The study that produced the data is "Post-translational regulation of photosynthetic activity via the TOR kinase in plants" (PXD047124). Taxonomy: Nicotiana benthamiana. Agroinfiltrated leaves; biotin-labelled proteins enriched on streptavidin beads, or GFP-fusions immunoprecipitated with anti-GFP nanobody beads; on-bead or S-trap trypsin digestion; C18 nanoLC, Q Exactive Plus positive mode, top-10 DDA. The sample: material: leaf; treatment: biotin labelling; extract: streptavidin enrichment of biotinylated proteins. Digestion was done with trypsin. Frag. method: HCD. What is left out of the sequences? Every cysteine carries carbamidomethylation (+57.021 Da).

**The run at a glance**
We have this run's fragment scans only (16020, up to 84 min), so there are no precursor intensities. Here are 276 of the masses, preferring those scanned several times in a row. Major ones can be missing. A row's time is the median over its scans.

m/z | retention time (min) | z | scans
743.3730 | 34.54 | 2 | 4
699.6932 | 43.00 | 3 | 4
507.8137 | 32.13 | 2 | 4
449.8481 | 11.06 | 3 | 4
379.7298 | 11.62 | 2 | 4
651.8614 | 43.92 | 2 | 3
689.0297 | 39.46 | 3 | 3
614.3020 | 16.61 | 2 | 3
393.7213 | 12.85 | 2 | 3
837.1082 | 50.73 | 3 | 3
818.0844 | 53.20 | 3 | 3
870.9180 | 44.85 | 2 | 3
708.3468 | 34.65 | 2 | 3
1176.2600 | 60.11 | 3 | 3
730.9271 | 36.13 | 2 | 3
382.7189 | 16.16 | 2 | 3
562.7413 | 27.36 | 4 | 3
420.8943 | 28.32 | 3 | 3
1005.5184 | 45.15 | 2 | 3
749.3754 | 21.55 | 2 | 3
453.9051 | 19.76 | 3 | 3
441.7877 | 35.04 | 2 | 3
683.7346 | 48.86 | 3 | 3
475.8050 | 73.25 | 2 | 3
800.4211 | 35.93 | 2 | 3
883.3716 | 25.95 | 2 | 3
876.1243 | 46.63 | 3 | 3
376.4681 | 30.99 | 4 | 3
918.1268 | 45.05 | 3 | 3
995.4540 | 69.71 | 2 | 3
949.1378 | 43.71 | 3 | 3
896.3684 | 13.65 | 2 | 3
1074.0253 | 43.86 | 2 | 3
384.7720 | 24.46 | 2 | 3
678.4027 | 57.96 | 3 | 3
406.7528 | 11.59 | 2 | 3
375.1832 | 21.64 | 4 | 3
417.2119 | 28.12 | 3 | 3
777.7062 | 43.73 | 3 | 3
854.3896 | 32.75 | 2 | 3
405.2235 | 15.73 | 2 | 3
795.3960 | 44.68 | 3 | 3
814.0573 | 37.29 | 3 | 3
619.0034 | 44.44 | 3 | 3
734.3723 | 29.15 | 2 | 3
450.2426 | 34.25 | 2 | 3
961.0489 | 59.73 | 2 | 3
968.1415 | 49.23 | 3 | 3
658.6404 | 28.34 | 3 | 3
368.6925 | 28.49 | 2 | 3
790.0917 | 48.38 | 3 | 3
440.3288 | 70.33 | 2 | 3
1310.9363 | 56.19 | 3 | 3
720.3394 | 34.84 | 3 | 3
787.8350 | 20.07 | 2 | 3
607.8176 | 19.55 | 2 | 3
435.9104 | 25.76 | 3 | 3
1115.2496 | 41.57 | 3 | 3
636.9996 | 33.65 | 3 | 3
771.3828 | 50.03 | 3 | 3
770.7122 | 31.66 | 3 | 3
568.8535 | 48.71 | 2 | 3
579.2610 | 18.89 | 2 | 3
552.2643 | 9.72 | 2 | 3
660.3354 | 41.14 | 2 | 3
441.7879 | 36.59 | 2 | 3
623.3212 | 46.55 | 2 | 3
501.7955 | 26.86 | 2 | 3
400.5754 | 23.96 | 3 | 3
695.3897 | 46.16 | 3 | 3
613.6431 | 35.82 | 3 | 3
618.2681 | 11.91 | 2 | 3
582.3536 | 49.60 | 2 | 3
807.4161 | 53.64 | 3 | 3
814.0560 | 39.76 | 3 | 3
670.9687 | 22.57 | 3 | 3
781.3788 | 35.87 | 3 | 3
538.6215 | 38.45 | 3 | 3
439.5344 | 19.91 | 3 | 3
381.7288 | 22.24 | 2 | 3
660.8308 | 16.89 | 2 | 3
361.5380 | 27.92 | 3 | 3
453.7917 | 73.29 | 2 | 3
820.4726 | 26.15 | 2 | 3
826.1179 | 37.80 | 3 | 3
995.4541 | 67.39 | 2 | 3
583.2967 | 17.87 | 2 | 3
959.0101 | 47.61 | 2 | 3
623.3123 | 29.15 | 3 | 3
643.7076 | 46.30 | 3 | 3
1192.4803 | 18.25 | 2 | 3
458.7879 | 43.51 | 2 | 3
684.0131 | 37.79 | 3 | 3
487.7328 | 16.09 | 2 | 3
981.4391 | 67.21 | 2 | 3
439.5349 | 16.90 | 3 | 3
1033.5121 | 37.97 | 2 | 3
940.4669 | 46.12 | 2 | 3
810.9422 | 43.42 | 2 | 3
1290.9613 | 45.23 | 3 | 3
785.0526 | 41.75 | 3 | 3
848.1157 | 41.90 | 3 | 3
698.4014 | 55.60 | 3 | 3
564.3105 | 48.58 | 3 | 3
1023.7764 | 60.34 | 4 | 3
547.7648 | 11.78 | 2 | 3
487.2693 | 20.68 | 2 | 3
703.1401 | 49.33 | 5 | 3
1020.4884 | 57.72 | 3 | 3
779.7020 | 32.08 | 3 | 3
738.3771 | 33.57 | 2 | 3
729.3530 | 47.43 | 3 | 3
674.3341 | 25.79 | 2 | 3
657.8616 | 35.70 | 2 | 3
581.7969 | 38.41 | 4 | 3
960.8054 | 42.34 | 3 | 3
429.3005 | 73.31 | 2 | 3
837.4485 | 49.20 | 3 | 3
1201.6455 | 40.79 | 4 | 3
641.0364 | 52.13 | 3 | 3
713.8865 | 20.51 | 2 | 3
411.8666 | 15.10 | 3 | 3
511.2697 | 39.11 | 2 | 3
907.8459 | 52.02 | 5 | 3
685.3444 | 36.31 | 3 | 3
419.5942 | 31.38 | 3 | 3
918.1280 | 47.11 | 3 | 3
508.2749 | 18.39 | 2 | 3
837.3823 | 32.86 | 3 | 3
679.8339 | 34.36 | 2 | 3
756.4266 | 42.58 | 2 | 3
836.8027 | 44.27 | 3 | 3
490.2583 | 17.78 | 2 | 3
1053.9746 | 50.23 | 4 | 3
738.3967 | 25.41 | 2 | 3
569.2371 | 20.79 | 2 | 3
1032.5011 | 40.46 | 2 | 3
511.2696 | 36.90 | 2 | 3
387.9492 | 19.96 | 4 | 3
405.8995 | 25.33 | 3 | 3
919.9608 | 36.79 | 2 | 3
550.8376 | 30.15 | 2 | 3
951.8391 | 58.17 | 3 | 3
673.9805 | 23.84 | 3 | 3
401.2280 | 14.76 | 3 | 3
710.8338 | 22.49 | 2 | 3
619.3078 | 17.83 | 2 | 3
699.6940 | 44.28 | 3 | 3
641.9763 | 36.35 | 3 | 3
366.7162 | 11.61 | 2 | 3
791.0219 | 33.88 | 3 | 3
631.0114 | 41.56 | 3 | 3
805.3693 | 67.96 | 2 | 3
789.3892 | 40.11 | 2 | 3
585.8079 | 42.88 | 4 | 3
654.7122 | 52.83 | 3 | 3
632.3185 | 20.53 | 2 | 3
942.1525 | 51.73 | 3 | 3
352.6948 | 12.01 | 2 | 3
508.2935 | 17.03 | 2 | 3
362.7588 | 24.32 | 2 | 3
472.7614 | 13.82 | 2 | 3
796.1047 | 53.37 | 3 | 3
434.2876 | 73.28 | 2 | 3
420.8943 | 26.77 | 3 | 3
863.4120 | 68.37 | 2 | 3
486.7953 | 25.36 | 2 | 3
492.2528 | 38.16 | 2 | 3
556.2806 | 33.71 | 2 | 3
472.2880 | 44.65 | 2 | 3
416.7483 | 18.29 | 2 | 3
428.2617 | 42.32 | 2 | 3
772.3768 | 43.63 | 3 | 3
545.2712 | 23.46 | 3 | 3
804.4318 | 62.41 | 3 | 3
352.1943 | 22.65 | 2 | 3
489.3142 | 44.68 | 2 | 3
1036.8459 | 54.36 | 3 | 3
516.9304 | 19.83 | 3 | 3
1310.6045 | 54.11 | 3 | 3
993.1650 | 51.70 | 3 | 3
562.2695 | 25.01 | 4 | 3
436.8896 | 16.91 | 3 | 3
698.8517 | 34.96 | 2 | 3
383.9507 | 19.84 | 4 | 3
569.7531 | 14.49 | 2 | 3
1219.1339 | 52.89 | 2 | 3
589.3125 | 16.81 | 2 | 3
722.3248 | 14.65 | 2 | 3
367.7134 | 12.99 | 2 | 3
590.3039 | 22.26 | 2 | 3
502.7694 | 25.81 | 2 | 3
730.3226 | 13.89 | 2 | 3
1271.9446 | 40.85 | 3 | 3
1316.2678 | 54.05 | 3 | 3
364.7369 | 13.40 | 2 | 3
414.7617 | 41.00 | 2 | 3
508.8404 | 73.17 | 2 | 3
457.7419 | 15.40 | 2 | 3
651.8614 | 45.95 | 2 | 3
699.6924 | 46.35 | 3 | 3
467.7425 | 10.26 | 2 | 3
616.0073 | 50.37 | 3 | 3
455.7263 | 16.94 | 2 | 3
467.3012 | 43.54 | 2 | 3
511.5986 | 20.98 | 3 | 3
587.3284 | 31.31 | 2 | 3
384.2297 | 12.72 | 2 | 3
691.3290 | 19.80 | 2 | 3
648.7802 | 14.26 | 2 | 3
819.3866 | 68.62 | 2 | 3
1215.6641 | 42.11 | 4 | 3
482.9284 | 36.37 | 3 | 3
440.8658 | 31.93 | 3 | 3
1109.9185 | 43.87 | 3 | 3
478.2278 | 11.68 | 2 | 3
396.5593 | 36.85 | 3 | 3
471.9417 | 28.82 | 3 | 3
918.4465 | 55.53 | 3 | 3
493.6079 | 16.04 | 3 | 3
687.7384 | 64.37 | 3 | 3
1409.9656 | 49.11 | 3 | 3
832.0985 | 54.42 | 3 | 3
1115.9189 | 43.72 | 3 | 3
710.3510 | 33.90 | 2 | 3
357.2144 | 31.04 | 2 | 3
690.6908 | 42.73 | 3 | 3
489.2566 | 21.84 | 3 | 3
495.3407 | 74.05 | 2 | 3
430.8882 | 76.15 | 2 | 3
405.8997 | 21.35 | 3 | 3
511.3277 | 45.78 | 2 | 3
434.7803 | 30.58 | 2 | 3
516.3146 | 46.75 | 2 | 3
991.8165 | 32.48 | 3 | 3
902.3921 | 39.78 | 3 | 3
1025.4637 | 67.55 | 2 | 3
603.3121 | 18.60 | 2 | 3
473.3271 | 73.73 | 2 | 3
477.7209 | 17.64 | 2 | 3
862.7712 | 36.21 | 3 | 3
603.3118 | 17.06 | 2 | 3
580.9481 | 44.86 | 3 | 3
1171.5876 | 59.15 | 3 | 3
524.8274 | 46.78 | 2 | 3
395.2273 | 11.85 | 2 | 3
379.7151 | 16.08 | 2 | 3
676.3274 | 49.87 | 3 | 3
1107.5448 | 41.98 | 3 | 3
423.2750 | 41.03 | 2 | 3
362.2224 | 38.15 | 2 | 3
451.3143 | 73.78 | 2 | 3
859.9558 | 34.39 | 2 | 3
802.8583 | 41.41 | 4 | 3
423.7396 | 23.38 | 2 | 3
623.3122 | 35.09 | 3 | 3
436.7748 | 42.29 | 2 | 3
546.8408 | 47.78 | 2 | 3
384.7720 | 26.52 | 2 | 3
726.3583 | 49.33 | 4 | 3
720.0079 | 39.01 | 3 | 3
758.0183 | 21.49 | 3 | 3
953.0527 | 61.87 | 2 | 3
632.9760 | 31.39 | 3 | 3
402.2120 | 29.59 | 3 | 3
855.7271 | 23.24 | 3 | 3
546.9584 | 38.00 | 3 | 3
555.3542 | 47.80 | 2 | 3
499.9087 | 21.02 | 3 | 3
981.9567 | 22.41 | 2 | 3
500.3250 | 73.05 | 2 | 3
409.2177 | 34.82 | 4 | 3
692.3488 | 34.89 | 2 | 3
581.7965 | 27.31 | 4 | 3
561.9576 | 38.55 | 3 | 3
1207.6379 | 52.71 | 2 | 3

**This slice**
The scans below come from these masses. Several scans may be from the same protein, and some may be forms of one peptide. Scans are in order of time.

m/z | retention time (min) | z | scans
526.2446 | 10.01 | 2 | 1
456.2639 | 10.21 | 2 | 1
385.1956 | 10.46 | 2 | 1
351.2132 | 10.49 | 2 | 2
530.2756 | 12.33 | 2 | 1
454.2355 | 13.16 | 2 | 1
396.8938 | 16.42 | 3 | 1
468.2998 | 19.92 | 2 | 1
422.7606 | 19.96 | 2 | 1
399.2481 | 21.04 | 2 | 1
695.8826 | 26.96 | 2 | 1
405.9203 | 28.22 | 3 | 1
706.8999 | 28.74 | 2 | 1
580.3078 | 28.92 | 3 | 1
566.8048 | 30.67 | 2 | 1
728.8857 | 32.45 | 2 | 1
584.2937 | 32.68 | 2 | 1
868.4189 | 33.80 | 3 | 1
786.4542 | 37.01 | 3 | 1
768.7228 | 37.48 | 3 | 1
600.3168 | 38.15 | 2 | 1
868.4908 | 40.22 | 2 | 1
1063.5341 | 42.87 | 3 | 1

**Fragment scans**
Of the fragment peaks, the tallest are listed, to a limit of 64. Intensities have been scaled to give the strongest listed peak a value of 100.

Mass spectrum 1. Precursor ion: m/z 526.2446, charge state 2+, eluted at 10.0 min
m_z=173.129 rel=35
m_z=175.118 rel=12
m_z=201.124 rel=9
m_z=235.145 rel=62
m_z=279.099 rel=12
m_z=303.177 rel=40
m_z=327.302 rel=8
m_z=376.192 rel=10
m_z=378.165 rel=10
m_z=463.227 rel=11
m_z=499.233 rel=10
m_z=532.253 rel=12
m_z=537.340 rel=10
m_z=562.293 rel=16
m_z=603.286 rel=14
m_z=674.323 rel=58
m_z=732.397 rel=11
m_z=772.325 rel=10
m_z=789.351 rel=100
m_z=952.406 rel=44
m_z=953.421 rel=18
Peak labels:
175.118  y1
303.177  y2
532.253  y4
603.286  y5
674.323  y6
789.351  y7
952.406  y8
378.165  b3
772.325  y7-NH3
235.145  a2
279.099  int(YD)
Candidate: VYDAANDQR (0.99)
Source protein: Vacuolar protein sorting-associated protein 41 homolog (LOC104235129, A0A1U7XBU0, Nicotiana sylvestris)

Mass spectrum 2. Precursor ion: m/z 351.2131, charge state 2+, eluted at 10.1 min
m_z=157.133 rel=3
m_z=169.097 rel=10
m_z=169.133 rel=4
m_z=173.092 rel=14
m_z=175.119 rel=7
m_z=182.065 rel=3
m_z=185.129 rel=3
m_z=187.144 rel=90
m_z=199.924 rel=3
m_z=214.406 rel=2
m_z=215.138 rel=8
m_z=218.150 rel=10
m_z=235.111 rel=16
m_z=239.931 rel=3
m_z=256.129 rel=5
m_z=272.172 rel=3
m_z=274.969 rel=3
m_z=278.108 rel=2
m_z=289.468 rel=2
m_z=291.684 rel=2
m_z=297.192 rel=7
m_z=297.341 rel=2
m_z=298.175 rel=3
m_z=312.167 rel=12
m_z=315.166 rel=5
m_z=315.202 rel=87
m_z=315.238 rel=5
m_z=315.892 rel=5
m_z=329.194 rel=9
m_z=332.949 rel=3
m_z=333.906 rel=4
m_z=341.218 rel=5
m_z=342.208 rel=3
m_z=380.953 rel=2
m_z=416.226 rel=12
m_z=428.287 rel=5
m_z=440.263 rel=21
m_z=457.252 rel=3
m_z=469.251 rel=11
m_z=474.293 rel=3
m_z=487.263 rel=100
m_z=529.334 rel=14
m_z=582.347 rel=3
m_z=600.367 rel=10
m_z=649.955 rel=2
Peak labels:
218.150  y2
315.202  y3
428.287  y4
529.334  y5
600.367  y6
173.092  b2
297.192  y3-H2O
298.175  y3-NH3
291.684  y6-H2O²⁺
256.129  b3-H2O
342.208  parent-H2O²⁺
Candidate: TATIPAK (0.99)
Source protein: 60S ribosomal protein L18a (LOC104231236, A0A1U7WRD6, Nicotiana sylvestris)

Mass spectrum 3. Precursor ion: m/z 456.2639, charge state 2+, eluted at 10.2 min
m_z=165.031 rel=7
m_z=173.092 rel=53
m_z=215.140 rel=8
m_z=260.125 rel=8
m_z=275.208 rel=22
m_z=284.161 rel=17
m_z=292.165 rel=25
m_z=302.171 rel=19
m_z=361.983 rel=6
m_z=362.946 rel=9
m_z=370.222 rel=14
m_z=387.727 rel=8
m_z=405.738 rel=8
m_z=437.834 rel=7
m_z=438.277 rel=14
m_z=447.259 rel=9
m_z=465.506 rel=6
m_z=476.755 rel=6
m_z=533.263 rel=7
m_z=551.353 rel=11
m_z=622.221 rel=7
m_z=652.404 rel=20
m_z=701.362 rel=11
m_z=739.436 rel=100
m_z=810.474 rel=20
Peak labels:
275.208  y2
551.353  y4
652.404  y5
739.436  y6
370.222  y6²⁺
810.474  y7
405.738  y7²⁺
173.092  b2
260.125  b3
447.259  parent-H2O²⁺
215.140  int(TI)
284.161  int(STI-H2O)
292.165  int(YK)
302.171  int(STI)
Candidate: TASTIYKK (0.99)
Source protein: Ras-related protein RABB1c (LOC104223294, A0A1U7WED8, Nicotiana sylvestris)

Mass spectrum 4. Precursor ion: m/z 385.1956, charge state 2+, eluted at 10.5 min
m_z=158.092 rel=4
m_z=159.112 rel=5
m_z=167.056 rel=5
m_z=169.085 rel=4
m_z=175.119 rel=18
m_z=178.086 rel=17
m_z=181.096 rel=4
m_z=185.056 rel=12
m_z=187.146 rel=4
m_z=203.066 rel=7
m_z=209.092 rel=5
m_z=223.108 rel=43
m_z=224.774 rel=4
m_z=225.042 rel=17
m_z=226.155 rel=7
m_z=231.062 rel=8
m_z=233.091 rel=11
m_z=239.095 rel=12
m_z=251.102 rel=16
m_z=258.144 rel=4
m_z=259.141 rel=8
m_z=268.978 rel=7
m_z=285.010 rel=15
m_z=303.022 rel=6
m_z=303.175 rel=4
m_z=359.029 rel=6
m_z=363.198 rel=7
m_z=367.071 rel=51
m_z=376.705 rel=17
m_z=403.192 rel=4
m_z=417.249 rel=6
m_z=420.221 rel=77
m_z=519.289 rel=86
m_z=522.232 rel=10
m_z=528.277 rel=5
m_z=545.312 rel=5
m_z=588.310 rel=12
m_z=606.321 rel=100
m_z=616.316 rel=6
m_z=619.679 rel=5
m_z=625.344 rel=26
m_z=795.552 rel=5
Peak labels:
175.119  y1
363.198  y3
420.221  y4
519.289  y5
606.321  y6
251.102  b2
158.092  y1-NH3
259.141  y2-NH3
403.192  y4-NH3
588.310  y6-H2O
233.091  b2-H2O
223.108  a2
Candidate: YSVGSTR (0.99)
Source protein: Phototropin-2-like isoform X1 (LOC107764484, A0AC58TBF2, Nicotiana tabacum)

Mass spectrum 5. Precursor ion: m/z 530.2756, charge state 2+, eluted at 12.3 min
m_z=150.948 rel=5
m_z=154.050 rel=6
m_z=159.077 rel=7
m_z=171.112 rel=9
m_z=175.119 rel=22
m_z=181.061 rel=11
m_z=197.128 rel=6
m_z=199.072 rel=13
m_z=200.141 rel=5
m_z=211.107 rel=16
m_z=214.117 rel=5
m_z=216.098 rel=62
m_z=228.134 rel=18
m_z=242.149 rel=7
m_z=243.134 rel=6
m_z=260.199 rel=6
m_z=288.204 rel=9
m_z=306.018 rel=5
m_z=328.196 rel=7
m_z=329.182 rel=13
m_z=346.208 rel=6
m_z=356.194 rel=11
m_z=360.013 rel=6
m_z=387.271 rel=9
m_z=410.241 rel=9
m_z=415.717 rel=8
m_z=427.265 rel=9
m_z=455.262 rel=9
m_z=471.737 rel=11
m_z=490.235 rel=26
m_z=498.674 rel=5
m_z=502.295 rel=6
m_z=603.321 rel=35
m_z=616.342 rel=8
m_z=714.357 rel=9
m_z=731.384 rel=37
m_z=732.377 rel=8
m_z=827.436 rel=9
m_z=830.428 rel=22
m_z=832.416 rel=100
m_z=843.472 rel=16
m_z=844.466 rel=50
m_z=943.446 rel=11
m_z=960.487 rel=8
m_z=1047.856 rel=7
Peak labels:
175.119  y1
288.204  y2
387.271  y3
502.295  y4
616.342  y5
832.416  y7
228.134  b2
943.446  y8-NH3
471.737  y8-H2O²⁺
211.107  b2-NH3
200.141  a2
Candidate: VQSENDVIR (0.99)
Source protein: Dentin sialophosphoprotein-like (LOC104239621, A0A1U7Y1E1, Nicotiana sylvestris)

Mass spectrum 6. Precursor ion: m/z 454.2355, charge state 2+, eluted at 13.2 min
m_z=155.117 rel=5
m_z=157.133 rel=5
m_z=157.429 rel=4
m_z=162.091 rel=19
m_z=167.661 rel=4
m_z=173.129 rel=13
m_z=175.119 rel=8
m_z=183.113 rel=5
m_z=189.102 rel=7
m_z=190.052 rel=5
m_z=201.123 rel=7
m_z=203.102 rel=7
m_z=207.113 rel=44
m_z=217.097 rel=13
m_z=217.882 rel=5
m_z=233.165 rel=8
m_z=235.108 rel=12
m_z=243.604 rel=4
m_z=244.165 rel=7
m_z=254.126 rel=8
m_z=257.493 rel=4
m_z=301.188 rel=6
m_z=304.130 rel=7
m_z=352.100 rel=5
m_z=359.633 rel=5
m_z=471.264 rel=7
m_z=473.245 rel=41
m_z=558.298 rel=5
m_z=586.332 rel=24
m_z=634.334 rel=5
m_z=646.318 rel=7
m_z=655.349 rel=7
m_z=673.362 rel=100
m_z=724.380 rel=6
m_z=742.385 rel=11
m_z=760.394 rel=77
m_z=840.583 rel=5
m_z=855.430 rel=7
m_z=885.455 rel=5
Peak labels:
203.102  y2
473.245  y4
586.332  y5
673.362  y6
760.394  y7
235.108  b2
655.349  y6-H2O
742.385  y7-H2O
217.097  b2-H2O
304.130  b3-H2O
207.113  a2
173.129  int(SL-CO)
183.113  int(SL-H2O)
201.123  int(SL)
471.264  int(SLNR)
Candidate: FSSLNRPS (0.99)
Source protein: Extradiol ring-cleavage dioxygenase (LOC104217359, A0A1U7VU09, Nicotiana sylvestris)

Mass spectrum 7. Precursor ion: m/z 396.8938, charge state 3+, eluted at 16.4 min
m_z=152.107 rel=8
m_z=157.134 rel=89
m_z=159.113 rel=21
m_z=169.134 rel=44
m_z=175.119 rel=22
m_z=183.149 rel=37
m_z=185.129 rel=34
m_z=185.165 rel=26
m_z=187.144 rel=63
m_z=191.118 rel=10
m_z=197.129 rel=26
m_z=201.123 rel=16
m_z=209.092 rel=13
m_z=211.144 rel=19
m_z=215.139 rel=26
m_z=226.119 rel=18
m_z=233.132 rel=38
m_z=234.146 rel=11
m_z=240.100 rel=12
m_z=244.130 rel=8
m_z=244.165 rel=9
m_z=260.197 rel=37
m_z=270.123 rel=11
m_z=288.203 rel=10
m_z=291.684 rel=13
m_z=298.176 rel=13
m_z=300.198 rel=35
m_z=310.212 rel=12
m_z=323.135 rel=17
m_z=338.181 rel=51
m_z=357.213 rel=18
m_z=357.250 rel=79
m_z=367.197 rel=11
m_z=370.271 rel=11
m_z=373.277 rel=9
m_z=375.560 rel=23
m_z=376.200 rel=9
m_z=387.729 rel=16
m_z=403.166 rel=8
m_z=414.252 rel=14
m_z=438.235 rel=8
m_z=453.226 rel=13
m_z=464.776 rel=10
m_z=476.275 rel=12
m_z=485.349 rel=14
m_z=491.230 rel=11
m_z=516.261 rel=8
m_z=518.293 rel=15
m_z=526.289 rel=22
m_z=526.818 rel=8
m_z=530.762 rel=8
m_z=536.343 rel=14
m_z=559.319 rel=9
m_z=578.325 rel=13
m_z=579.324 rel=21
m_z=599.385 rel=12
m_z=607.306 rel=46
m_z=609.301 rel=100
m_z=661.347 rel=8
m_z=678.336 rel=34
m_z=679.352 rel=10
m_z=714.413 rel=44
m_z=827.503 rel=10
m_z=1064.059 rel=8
Peak labels:
260.197  y2
357.250  y3
485.349  y4
599.385  y5
300.198  y5²⁺
714.413  y6
827.503  y7
414.252  y7²⁺
464.776  y8²⁺
291.684  y5-NH3²⁺
197.129  b2-CH4SO
298.176  b3-CH4SO
526.289  b5-CH4SO
233.132  a2
375.560  parent-CH4SO³⁺
Candidate: M(+15.99)ITIDNKPIK (0.99)
Source protein: Ras-related protein RABB1c (LOC104223294, A0A1U7WED8, Nicotiana sylvestris)

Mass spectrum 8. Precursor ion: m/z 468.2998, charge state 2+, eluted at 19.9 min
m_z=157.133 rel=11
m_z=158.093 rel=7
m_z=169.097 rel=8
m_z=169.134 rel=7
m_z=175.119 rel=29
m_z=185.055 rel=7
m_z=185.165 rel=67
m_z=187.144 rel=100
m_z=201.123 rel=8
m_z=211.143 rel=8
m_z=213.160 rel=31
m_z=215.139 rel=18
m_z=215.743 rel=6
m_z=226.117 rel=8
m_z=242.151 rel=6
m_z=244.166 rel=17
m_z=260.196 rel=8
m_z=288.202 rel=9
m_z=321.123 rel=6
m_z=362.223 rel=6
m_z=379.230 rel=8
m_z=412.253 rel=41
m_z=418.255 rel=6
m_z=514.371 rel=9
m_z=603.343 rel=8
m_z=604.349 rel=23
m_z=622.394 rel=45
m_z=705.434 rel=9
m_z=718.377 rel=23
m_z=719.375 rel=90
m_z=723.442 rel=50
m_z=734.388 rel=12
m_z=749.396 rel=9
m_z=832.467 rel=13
Peak labels:
244.166  y2
412.253  y4
622.394  y6
723.442  y7
362.223  y7²⁺
213.160  b2
705.434  y7-H2O
185.165  a2
Candidate: VITPLPAPK (0.80)
Source protein: Mannosyl-oligosaccharide glucosidase (LOC104228399, A0A1U7WKR7, Nicotiana sylvestris), if the peptide is right

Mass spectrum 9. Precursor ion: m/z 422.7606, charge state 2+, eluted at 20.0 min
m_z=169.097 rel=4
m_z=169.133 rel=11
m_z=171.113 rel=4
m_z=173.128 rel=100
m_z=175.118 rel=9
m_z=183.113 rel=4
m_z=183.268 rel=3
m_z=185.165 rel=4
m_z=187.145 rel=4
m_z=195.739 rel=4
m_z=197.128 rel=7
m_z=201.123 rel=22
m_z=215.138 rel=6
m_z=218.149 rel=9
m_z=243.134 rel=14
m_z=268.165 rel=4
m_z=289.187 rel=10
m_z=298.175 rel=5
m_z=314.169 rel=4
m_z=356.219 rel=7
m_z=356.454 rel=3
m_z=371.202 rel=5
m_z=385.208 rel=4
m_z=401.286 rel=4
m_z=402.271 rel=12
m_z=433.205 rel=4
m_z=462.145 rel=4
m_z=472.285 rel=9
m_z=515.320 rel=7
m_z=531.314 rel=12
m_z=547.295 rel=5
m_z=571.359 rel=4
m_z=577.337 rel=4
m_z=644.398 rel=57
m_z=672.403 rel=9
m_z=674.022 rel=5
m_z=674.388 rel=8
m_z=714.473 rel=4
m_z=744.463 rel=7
Peak labels:
218.149  y2
289.187  y3
402.271  y4
531.314  y5
644.398  y6
201.123  b2
183.113  b2-H2O
173.128  a2
215.138  int(LE-CO)
243.134  int(LE)
314.169  int(ELA)
356.219  int(LEL)
385.208  int(ELAA)
Candidate: TVLELAAK (0.99)
Source protein: Aldehyde dehydrogenase family 2 member B4, mitochondrial isoform X1 (LOC107783944, A0A1S3Z7K9, Nicotiana tabacum)

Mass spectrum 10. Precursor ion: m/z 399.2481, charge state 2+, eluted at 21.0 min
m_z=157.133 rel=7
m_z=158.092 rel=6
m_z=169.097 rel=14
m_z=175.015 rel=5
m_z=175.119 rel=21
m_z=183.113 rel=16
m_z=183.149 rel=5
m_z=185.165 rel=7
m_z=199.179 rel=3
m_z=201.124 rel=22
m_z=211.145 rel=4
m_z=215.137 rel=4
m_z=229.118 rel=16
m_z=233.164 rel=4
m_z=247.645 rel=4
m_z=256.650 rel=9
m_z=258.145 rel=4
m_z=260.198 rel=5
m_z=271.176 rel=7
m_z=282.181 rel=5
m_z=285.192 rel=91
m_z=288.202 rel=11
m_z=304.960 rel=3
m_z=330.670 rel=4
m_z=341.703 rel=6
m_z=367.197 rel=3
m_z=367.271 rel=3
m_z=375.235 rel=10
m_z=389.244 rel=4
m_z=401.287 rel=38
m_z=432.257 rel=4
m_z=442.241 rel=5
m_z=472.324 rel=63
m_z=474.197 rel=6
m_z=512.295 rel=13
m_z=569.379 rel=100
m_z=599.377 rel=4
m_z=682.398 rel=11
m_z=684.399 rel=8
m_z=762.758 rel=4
Peak labels:
175.119  y1
288.202  y2
401.287  y3
472.324  y4
569.379  y5
285.192  y5²⁺
684.399  y6
229.118  b2
158.092  y1-NH3
271.176  y2-NH3
201.124  a2
169.097  int(PA)
282.181  int(PAL)
Candidate: IDPALLR (0.40); else LDPALLR (0.40); else LDPALIR (0.20)
Mass alone cannot separate the I and L versions.
Source protein: Cell division cycle protein 48 homolog (LOC104234846, A0A1U7XJW5, Nicotiana sylvestris)

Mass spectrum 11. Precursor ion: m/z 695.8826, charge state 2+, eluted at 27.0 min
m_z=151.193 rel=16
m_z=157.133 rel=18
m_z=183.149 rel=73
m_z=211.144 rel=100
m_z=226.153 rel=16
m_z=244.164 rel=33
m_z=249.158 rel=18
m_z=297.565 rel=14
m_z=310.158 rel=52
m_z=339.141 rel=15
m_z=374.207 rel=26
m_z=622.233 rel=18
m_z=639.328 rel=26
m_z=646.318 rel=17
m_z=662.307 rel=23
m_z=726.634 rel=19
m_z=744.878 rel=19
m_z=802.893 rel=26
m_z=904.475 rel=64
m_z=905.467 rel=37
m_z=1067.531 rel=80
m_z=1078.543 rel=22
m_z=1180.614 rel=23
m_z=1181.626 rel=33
Peak labels:
244.164  y2
904.475  y10
1067.531  y11
1180.614  y12
211.144  b2
226.153  y2-H2O
183.149  a2
374.207  int(PLY)
1181.626  y12 isotope
Candidate: IPLYGSGASLSTPK (0.90)
Source protein: Uncharacterized protein LOC104221676 (LOC104221676, A0A1U7VT65, Nicotiana sylvestris)

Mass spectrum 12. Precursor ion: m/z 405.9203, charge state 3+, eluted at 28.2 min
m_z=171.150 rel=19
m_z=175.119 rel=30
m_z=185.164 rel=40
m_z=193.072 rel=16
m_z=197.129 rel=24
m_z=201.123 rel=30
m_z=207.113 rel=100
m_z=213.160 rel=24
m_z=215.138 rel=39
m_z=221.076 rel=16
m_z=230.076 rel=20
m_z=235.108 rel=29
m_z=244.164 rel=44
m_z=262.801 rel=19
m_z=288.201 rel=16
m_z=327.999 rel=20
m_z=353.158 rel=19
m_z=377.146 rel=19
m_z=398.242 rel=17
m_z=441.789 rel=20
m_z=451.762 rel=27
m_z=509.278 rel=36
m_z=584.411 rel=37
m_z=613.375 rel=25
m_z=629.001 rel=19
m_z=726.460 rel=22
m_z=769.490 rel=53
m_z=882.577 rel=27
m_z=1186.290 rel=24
Peak labels:
244.164  y2
584.411  y5
769.490  y7
882.577  y8
441.789  y8²⁺
235.108  b2
207.113  a2
Candidate: AYVLGQLVKPK (0.99)
Source protein: Uncharacterized protein LOC104221676 (LOC104221676, A0A1U7VT65, Nicotiana sylvestris)

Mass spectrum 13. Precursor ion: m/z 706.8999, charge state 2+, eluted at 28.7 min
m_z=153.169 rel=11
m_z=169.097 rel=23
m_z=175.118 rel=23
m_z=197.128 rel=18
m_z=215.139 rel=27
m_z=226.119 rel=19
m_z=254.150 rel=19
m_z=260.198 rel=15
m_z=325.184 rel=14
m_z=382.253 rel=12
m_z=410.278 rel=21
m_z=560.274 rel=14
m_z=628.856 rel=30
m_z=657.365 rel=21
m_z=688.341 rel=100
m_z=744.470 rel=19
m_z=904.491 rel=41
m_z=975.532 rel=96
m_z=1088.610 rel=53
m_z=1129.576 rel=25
Peak labels:
260.198  y2
744.470  y7
904.491  y8
975.532  y9
1088.610  y10
628.856  y12²⁺
657.365  y13²⁺
254.150  b3
325.184  b4
169.097  int(PA)
197.128  int(TI-H2O)
215.139  int(TI)
226.119  int(GPA)
Candidate: VGPALACGNTIVLK (0.99)
Source protein: Aldehyde dehydrogenase family 2 member B4, mitochondrial isoform X1 (LOC107783944, A0A1S3Z7K9, Nicotiana tabacum)

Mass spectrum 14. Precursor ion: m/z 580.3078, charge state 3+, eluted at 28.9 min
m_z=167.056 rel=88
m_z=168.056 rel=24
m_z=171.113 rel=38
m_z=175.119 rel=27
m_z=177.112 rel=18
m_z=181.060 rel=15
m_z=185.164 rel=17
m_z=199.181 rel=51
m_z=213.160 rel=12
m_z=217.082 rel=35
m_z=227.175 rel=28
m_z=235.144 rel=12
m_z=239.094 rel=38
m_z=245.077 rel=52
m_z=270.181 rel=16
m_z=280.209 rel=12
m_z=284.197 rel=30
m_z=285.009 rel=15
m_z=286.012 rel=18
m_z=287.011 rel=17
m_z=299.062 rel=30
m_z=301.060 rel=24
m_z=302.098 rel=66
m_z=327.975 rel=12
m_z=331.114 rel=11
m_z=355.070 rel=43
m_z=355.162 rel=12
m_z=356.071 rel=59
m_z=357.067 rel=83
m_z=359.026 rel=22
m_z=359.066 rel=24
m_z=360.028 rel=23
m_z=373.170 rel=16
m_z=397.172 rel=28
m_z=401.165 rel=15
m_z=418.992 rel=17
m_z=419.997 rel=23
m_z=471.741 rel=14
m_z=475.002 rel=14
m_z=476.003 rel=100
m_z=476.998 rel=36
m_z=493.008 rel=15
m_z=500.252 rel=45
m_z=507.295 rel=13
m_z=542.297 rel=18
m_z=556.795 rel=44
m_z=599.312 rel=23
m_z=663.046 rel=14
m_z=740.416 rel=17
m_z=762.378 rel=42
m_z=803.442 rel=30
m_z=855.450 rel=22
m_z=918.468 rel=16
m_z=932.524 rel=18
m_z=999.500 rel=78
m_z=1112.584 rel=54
Peak labels:
175.119  y1
855.450  y8
471.741  y9²⁺
999.500  y10
500.252  y10²⁺
1112.584  y11
556.795  y11²⁺
245.077  b2
302.098  b3
401.165  b4
740.416  b7
803.442  y16-H2O²⁺
217.082  a2
373.170  a4
270.181  int(GVL)
284.197  int(IIG)
Candidate: DEGVLIIGSGSATHNLR (0.99)
Source protein: Extradiol ring-cleavage dioxygenase (LOC104217359, A0A1U7VU09, Nicotiana sylvestris)

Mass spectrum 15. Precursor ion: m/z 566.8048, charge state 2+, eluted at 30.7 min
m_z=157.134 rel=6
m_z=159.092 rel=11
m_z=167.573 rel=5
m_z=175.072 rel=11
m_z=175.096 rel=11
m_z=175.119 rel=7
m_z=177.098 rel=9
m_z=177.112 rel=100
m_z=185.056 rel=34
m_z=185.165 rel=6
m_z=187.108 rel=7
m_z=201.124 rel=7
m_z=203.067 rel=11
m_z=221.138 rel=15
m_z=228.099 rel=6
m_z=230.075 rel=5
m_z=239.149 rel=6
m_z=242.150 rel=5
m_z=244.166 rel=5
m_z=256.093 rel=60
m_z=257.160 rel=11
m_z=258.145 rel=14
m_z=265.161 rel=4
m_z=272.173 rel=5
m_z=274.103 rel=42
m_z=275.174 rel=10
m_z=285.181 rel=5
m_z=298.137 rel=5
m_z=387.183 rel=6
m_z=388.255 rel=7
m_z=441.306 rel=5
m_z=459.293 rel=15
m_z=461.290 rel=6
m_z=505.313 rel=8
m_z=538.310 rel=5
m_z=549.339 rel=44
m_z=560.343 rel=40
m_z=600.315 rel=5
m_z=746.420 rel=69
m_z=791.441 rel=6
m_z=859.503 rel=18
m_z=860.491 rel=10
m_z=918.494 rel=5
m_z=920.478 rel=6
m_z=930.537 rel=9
Peak labels:
275.174  y2
388.255  y3
459.293  y4
560.343  y5
746.420  y6
859.503  y7
930.537  y8
203.067  b2
274.103  b3
387.183  b4
257.160  y2-H2O
258.145  y2-NH3
185.056  b2-H2O
256.093  b3-H2O
175.072  a2
242.150  int(IQ)
159.092  W immonium
Candidate: DSALWTAIQK (0.99)
Source protein: Phototropin-2-like isoform X1 (LOC107764484, A0AC58TBF2, Nicotiana tabacum)

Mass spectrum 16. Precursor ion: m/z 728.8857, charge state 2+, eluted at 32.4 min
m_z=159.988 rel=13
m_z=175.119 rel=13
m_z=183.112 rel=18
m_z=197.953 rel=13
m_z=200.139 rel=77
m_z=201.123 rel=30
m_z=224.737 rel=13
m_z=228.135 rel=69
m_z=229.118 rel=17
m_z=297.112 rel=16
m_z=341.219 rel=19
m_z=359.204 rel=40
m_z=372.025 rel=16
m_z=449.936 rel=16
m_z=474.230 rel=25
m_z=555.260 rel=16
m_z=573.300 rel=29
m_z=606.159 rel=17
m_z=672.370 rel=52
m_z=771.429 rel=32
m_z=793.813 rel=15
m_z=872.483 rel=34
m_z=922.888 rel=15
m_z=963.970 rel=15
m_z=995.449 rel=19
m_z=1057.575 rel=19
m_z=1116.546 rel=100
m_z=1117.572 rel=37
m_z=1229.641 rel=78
Peak labels:
175.119  y1
359.204  y3
474.230  y4
573.300  y5
672.370  y6
771.429  y7
872.483  y8
1116.546  y10
1229.641  y11
228.135  b2
341.219  b3
200.139  a2
183.112  int(TV-H2O)
201.123  int(TV)
229.118  int(LD)
Candidate: NLLDETVVVDSPR (0.99)
Source protein: Scarecrow-like protein 14 (LOC104216487, A0A1U7V9X2, Nicotiana sylvestris)

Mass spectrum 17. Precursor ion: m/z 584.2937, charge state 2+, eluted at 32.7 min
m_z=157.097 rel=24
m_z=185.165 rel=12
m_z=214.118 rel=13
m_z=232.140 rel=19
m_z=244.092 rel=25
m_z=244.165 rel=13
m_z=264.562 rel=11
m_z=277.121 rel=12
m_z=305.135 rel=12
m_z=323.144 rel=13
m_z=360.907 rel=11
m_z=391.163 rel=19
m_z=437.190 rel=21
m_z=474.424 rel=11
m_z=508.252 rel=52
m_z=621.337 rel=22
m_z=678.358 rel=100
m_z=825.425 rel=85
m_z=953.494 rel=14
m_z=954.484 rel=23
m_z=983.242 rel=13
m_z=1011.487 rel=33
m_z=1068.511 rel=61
Peak labels:
232.140  y2
508.252  y4
621.337  y5
678.358  y6
825.425  y7
1011.487  y9
1068.511  y10
157.097  b2
214.118  b3
244.092  int(GGE)
277.121  int(EF)
391.163  int(GGEF)
Candidate: VGGEFGIFEGR (0.99)
Source protein: Uncharacterized protein LOC104241754 (LOC104241754, A0A1U7XZB8, Nicotiana sylvestris)

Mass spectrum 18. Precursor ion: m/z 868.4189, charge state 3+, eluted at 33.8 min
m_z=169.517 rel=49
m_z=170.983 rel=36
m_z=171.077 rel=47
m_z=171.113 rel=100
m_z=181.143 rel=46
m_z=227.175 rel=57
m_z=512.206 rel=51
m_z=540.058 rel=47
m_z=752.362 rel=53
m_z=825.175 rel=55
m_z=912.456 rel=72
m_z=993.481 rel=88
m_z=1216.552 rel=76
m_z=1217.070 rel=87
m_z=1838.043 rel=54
Peak labels:
912.456  y8
993.481  y18²⁺
1216.552  y22²⁺
171.113  b2
Candidate: AVSTEEGEQFAKENGLIFM(+15.99)EASAK picked at isotope +1 (0.60)
Source protein: Ras-related protein RABB1c (LOC104223294, A0A1U7WED8, Nicotiana sylvestris), if the peptide is right

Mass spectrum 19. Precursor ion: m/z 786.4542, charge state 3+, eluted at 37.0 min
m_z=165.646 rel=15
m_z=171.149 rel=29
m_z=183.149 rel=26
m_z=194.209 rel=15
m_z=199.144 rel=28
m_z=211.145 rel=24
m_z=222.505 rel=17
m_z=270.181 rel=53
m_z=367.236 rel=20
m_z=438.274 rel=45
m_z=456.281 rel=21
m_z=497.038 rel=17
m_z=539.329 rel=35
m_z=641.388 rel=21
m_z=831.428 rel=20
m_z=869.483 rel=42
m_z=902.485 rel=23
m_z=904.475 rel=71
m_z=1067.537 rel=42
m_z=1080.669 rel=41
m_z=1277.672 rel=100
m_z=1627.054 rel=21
Peak labels:
904.475  y10
1067.537  y11
1277.672  y13
199.144  b2
270.181  b3
456.281  b5
1080.669  b11
438.274  b5-H2O
171.149  a2
183.149  int(IP-CO)
211.145  int(IP)
Candidate: VVAVSVIGNKIPLYGSGASLSTPK (0.90)
Source protein: Uncharacterized protein LOC104221676 (LOC104221676, A0A1U7VT65, Nicotiana sylvestris)

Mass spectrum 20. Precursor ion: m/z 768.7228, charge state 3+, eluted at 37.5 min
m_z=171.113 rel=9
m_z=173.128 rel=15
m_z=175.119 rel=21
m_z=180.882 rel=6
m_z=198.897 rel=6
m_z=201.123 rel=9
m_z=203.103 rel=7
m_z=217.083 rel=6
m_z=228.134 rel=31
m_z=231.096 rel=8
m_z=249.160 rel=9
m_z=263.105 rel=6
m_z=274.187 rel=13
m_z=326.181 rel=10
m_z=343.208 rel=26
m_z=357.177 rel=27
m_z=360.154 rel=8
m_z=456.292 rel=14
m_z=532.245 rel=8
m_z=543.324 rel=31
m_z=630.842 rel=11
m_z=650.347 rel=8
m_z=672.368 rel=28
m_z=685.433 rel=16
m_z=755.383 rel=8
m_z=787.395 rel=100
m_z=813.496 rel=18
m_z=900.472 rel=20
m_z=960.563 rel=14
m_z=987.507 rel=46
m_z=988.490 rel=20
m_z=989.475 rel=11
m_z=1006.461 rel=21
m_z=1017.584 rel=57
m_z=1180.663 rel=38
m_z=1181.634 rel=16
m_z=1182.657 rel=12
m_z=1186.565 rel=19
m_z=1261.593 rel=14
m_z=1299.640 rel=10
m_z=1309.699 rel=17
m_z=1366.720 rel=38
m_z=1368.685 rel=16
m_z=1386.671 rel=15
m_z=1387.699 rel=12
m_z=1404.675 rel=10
Peak labels:
175.119  y1
343.208  y3
456.292  y4
543.324  y5
672.368  y6
787.395  y7
900.472  y8
987.507  y9
231.096  b2
1006.461  b9
1404.675  b13
326.181  y3-NH3
360.154  b3-H2O
1299.640  b12-H2O
1386.671  b13-H2O
203.103  a2
173.128  int(IS-CO)
201.123  int(IS)
217.083  int(ES)
Candidate: ETFFISHGSPTLSIDESLPAR (0.99)
Source protein: Extradiol ring-cleavage dioxygenase (LOC104217359, A0A1U7VU09, Nicotiana sylvestris)

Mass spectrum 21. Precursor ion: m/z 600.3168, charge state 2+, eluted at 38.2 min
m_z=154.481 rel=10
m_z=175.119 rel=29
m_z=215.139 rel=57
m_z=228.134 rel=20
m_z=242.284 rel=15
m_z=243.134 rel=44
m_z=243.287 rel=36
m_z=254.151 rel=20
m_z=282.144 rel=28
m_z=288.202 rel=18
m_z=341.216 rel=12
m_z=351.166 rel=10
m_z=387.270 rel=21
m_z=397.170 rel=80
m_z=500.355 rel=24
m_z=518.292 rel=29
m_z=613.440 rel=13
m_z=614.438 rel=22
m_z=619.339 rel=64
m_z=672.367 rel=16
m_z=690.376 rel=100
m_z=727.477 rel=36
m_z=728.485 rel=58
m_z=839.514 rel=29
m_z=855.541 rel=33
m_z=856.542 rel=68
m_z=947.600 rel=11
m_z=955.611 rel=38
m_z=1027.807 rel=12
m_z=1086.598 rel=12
Peak labels:
175.119  y1
518.292  y4
619.339  y5
690.376  y6
282.144  b3
397.170  b4
672.367  y6-H2O
254.151  a3
Candidate: (-17.03)-QGIDLATTLER (0.99)
Source protein: Phototropin-2-like isoform X1 (LOC107764484, A0AC58TBF2, Nicotiana tabacum)
Probably mixed in: ELVQNLLVLR, charge 2, m/z 598.87; its peaks: b2 243.134, y2 288.202, y3 387.270, y4 500.355, y5 613.440, y6 727.477, y7 855.541

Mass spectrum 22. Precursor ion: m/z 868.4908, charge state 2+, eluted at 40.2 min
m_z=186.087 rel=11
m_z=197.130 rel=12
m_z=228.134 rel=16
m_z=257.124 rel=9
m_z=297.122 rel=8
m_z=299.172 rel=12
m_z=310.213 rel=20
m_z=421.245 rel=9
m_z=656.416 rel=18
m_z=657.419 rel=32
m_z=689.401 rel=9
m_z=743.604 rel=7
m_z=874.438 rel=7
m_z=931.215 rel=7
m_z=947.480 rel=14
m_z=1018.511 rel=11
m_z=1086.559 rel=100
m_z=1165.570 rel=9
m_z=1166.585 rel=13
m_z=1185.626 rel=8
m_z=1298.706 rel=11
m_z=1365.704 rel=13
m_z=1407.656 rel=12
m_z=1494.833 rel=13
Peak labels:
1086.559  y9
1185.626  y10
1298.706  y11
1494.833  y13
421.245  b4-NH3
310.213  int(LPV)
Candidate: QLPVLVPYIPTENPR (0.90)
Source protein: Vacuolar protein sorting-associated protein 41 homolog (LOC104235129, A0A1U7XBU0, Nicotiana sylvestris)

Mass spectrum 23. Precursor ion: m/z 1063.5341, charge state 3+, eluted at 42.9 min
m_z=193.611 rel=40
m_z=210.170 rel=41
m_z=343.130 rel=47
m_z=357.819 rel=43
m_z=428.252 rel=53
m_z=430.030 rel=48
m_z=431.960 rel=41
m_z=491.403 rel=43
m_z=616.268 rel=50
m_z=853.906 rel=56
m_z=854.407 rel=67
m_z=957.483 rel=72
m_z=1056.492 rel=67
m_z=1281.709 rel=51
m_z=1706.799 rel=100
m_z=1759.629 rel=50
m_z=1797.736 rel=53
Peak labels: none
Candidate: no confident match

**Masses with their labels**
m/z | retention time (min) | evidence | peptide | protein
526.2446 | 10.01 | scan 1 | VYDAANDQR | Vacuolar protein sorting-associated protein 41 homolog (A0A1U7XBU0)
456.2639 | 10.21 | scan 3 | TASTIYKK | Ras-related protein RABB1c (A0A1U7WED8)
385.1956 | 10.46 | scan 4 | YSVGSTR | Phototropin-2-like isoform X1 (A0AC58TBF2)
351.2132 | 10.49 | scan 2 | TATIPAK | 60S ribosomal protein L18a (A0A1U7WRD6)
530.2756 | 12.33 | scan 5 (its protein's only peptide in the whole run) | VQSENDVIR | Dentin sialophosphoprotein-like (A0A1U7Y1E1) (rests on one peptide)
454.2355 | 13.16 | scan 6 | FSSLNRPS | Extradiol ring-cleavage dioxygenase (A0A1U7VU09)
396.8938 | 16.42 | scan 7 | M(+15.99)ITIDNKPIK | Ras-related protein RABB1c (A0A1U7WED8)
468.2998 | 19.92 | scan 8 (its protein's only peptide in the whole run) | VITPLPAPK (uncertain) | Mannosyl-oligosaccharide glucosidase (A0A1U7WKR7), if the peptide is right (rests on one peptide)
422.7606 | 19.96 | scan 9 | TVLELAAK | Aldehyde dehydrogenase family 2 member B4, mitochondrial isoform X1 (A0A1S3Z7K9)
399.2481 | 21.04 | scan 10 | IDPALLR (I or L uncertain) | Cell division cycle protein 48 homolog (A0A1U7XJW5)
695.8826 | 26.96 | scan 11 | IPLYGSGASLSTPK | Uncharacterized protein LOC104221676 (A0A1U7VT65)
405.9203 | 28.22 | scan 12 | AYVLGQLVKPK | Uncharacterized protein LOC104221676 (A0A1U7VT65)
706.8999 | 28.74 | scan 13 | VGPALACGNTIVLK | Aldehyde dehydrogenase family 2 member B4, mitochondrial isoform X1 (A0A1S3Z7K9)
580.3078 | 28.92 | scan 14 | DEGVLIIGSGSATHNLR | Extradiol ring-cleavage dioxygenase (A0A1U7VU09)
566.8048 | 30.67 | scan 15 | DSALWTAIQK | Phototropin-2-like isoform X1 (A0AC58TBF2)
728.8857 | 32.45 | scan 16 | NLLDETVVVDSPR | Scarecrow-like protein 14 (A0A1U7V9X2)
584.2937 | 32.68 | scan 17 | VGGEFGIFEGR | Uncharacterized protein LOC104241754 (A0A1U7XZB8)
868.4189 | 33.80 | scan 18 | AVSTEEGEQFAKENGLIFM(+15.99)EASAK picked at isotope +1 (uncertain) | Ras-related protein RABB1c (A0A1U7WED8), if the peptide is right
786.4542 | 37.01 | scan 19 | VVAVSVIGNKIPLYGSGASLSTPK | Uncharacterized protein LOC104221676 (A0A1U7VT65)
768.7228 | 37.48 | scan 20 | ETFFISHGSPTLSIDESLPAR | Extradiol ring-cleavage dioxygenase (A0A1U7VU09)
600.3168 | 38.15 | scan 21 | (-17.03)-QGIDLATTLER | Phototropin-2-like isoform X1 (A0AC58TBF2)
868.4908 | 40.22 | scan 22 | QLPVLVPYIPTENPR | Vacuolar protein sorting-associated protein 41 homolog (A0A1U7XBU0)
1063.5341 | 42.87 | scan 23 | unassigned | -

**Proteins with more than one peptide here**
- Scans 1 and 22: 2 peptides of Vacuolar protein sorting-associated protein 41 homolog (LOC104235129, A0A1U7XBU0, Nicotiana sylvestris). These scans cover residues 210-218 and 482-496 of its 960 residues.
- Scans 3 and 7: 2 peptides of Ras-related protein RABB1c (LOC104223294, A0A1U7WED8, Nicotiana sylvestris). These scans cover residues 47-56 and 163-170 of its 211 residues. Scan 18 may belong here too.
- Scans 4, 15 and 21: 3 peptides of Phototropin-2-like isoform X1 (LOC107764484, A0AC58TBF2, Nicotiana tabacum). These scans cover residues 132-138, 429-439 and 608-617 of its 986 residues.
- Scans 6, 14 and 20: 3 peptides of Extradiol ring-cleavage dioxygenase (LOC104217359, A0A1U7VU09, Nicotiana sylvestris). These scans cover residues 57-77, 211-227 and 313-320 of its 320 residues.
- Scans 9 and 13: 2 peptides of Aldehyde dehydrogenase family 2 member B4, mitochondrial isoform X1 (LOC107783944, A0A1S3Z7K9, Nicotiana tabacum). These scans cover residues 214-227 and 287-294 of its 536 residues.
- Scans 11, 12 and 19: 3 peptides of Uncharacterized protein LOC104221676 (LOC104221676, A0A1U7VT65, Nicotiana sylvestris). These scans cover residues 241-264 and 283-293 of its 321 residues.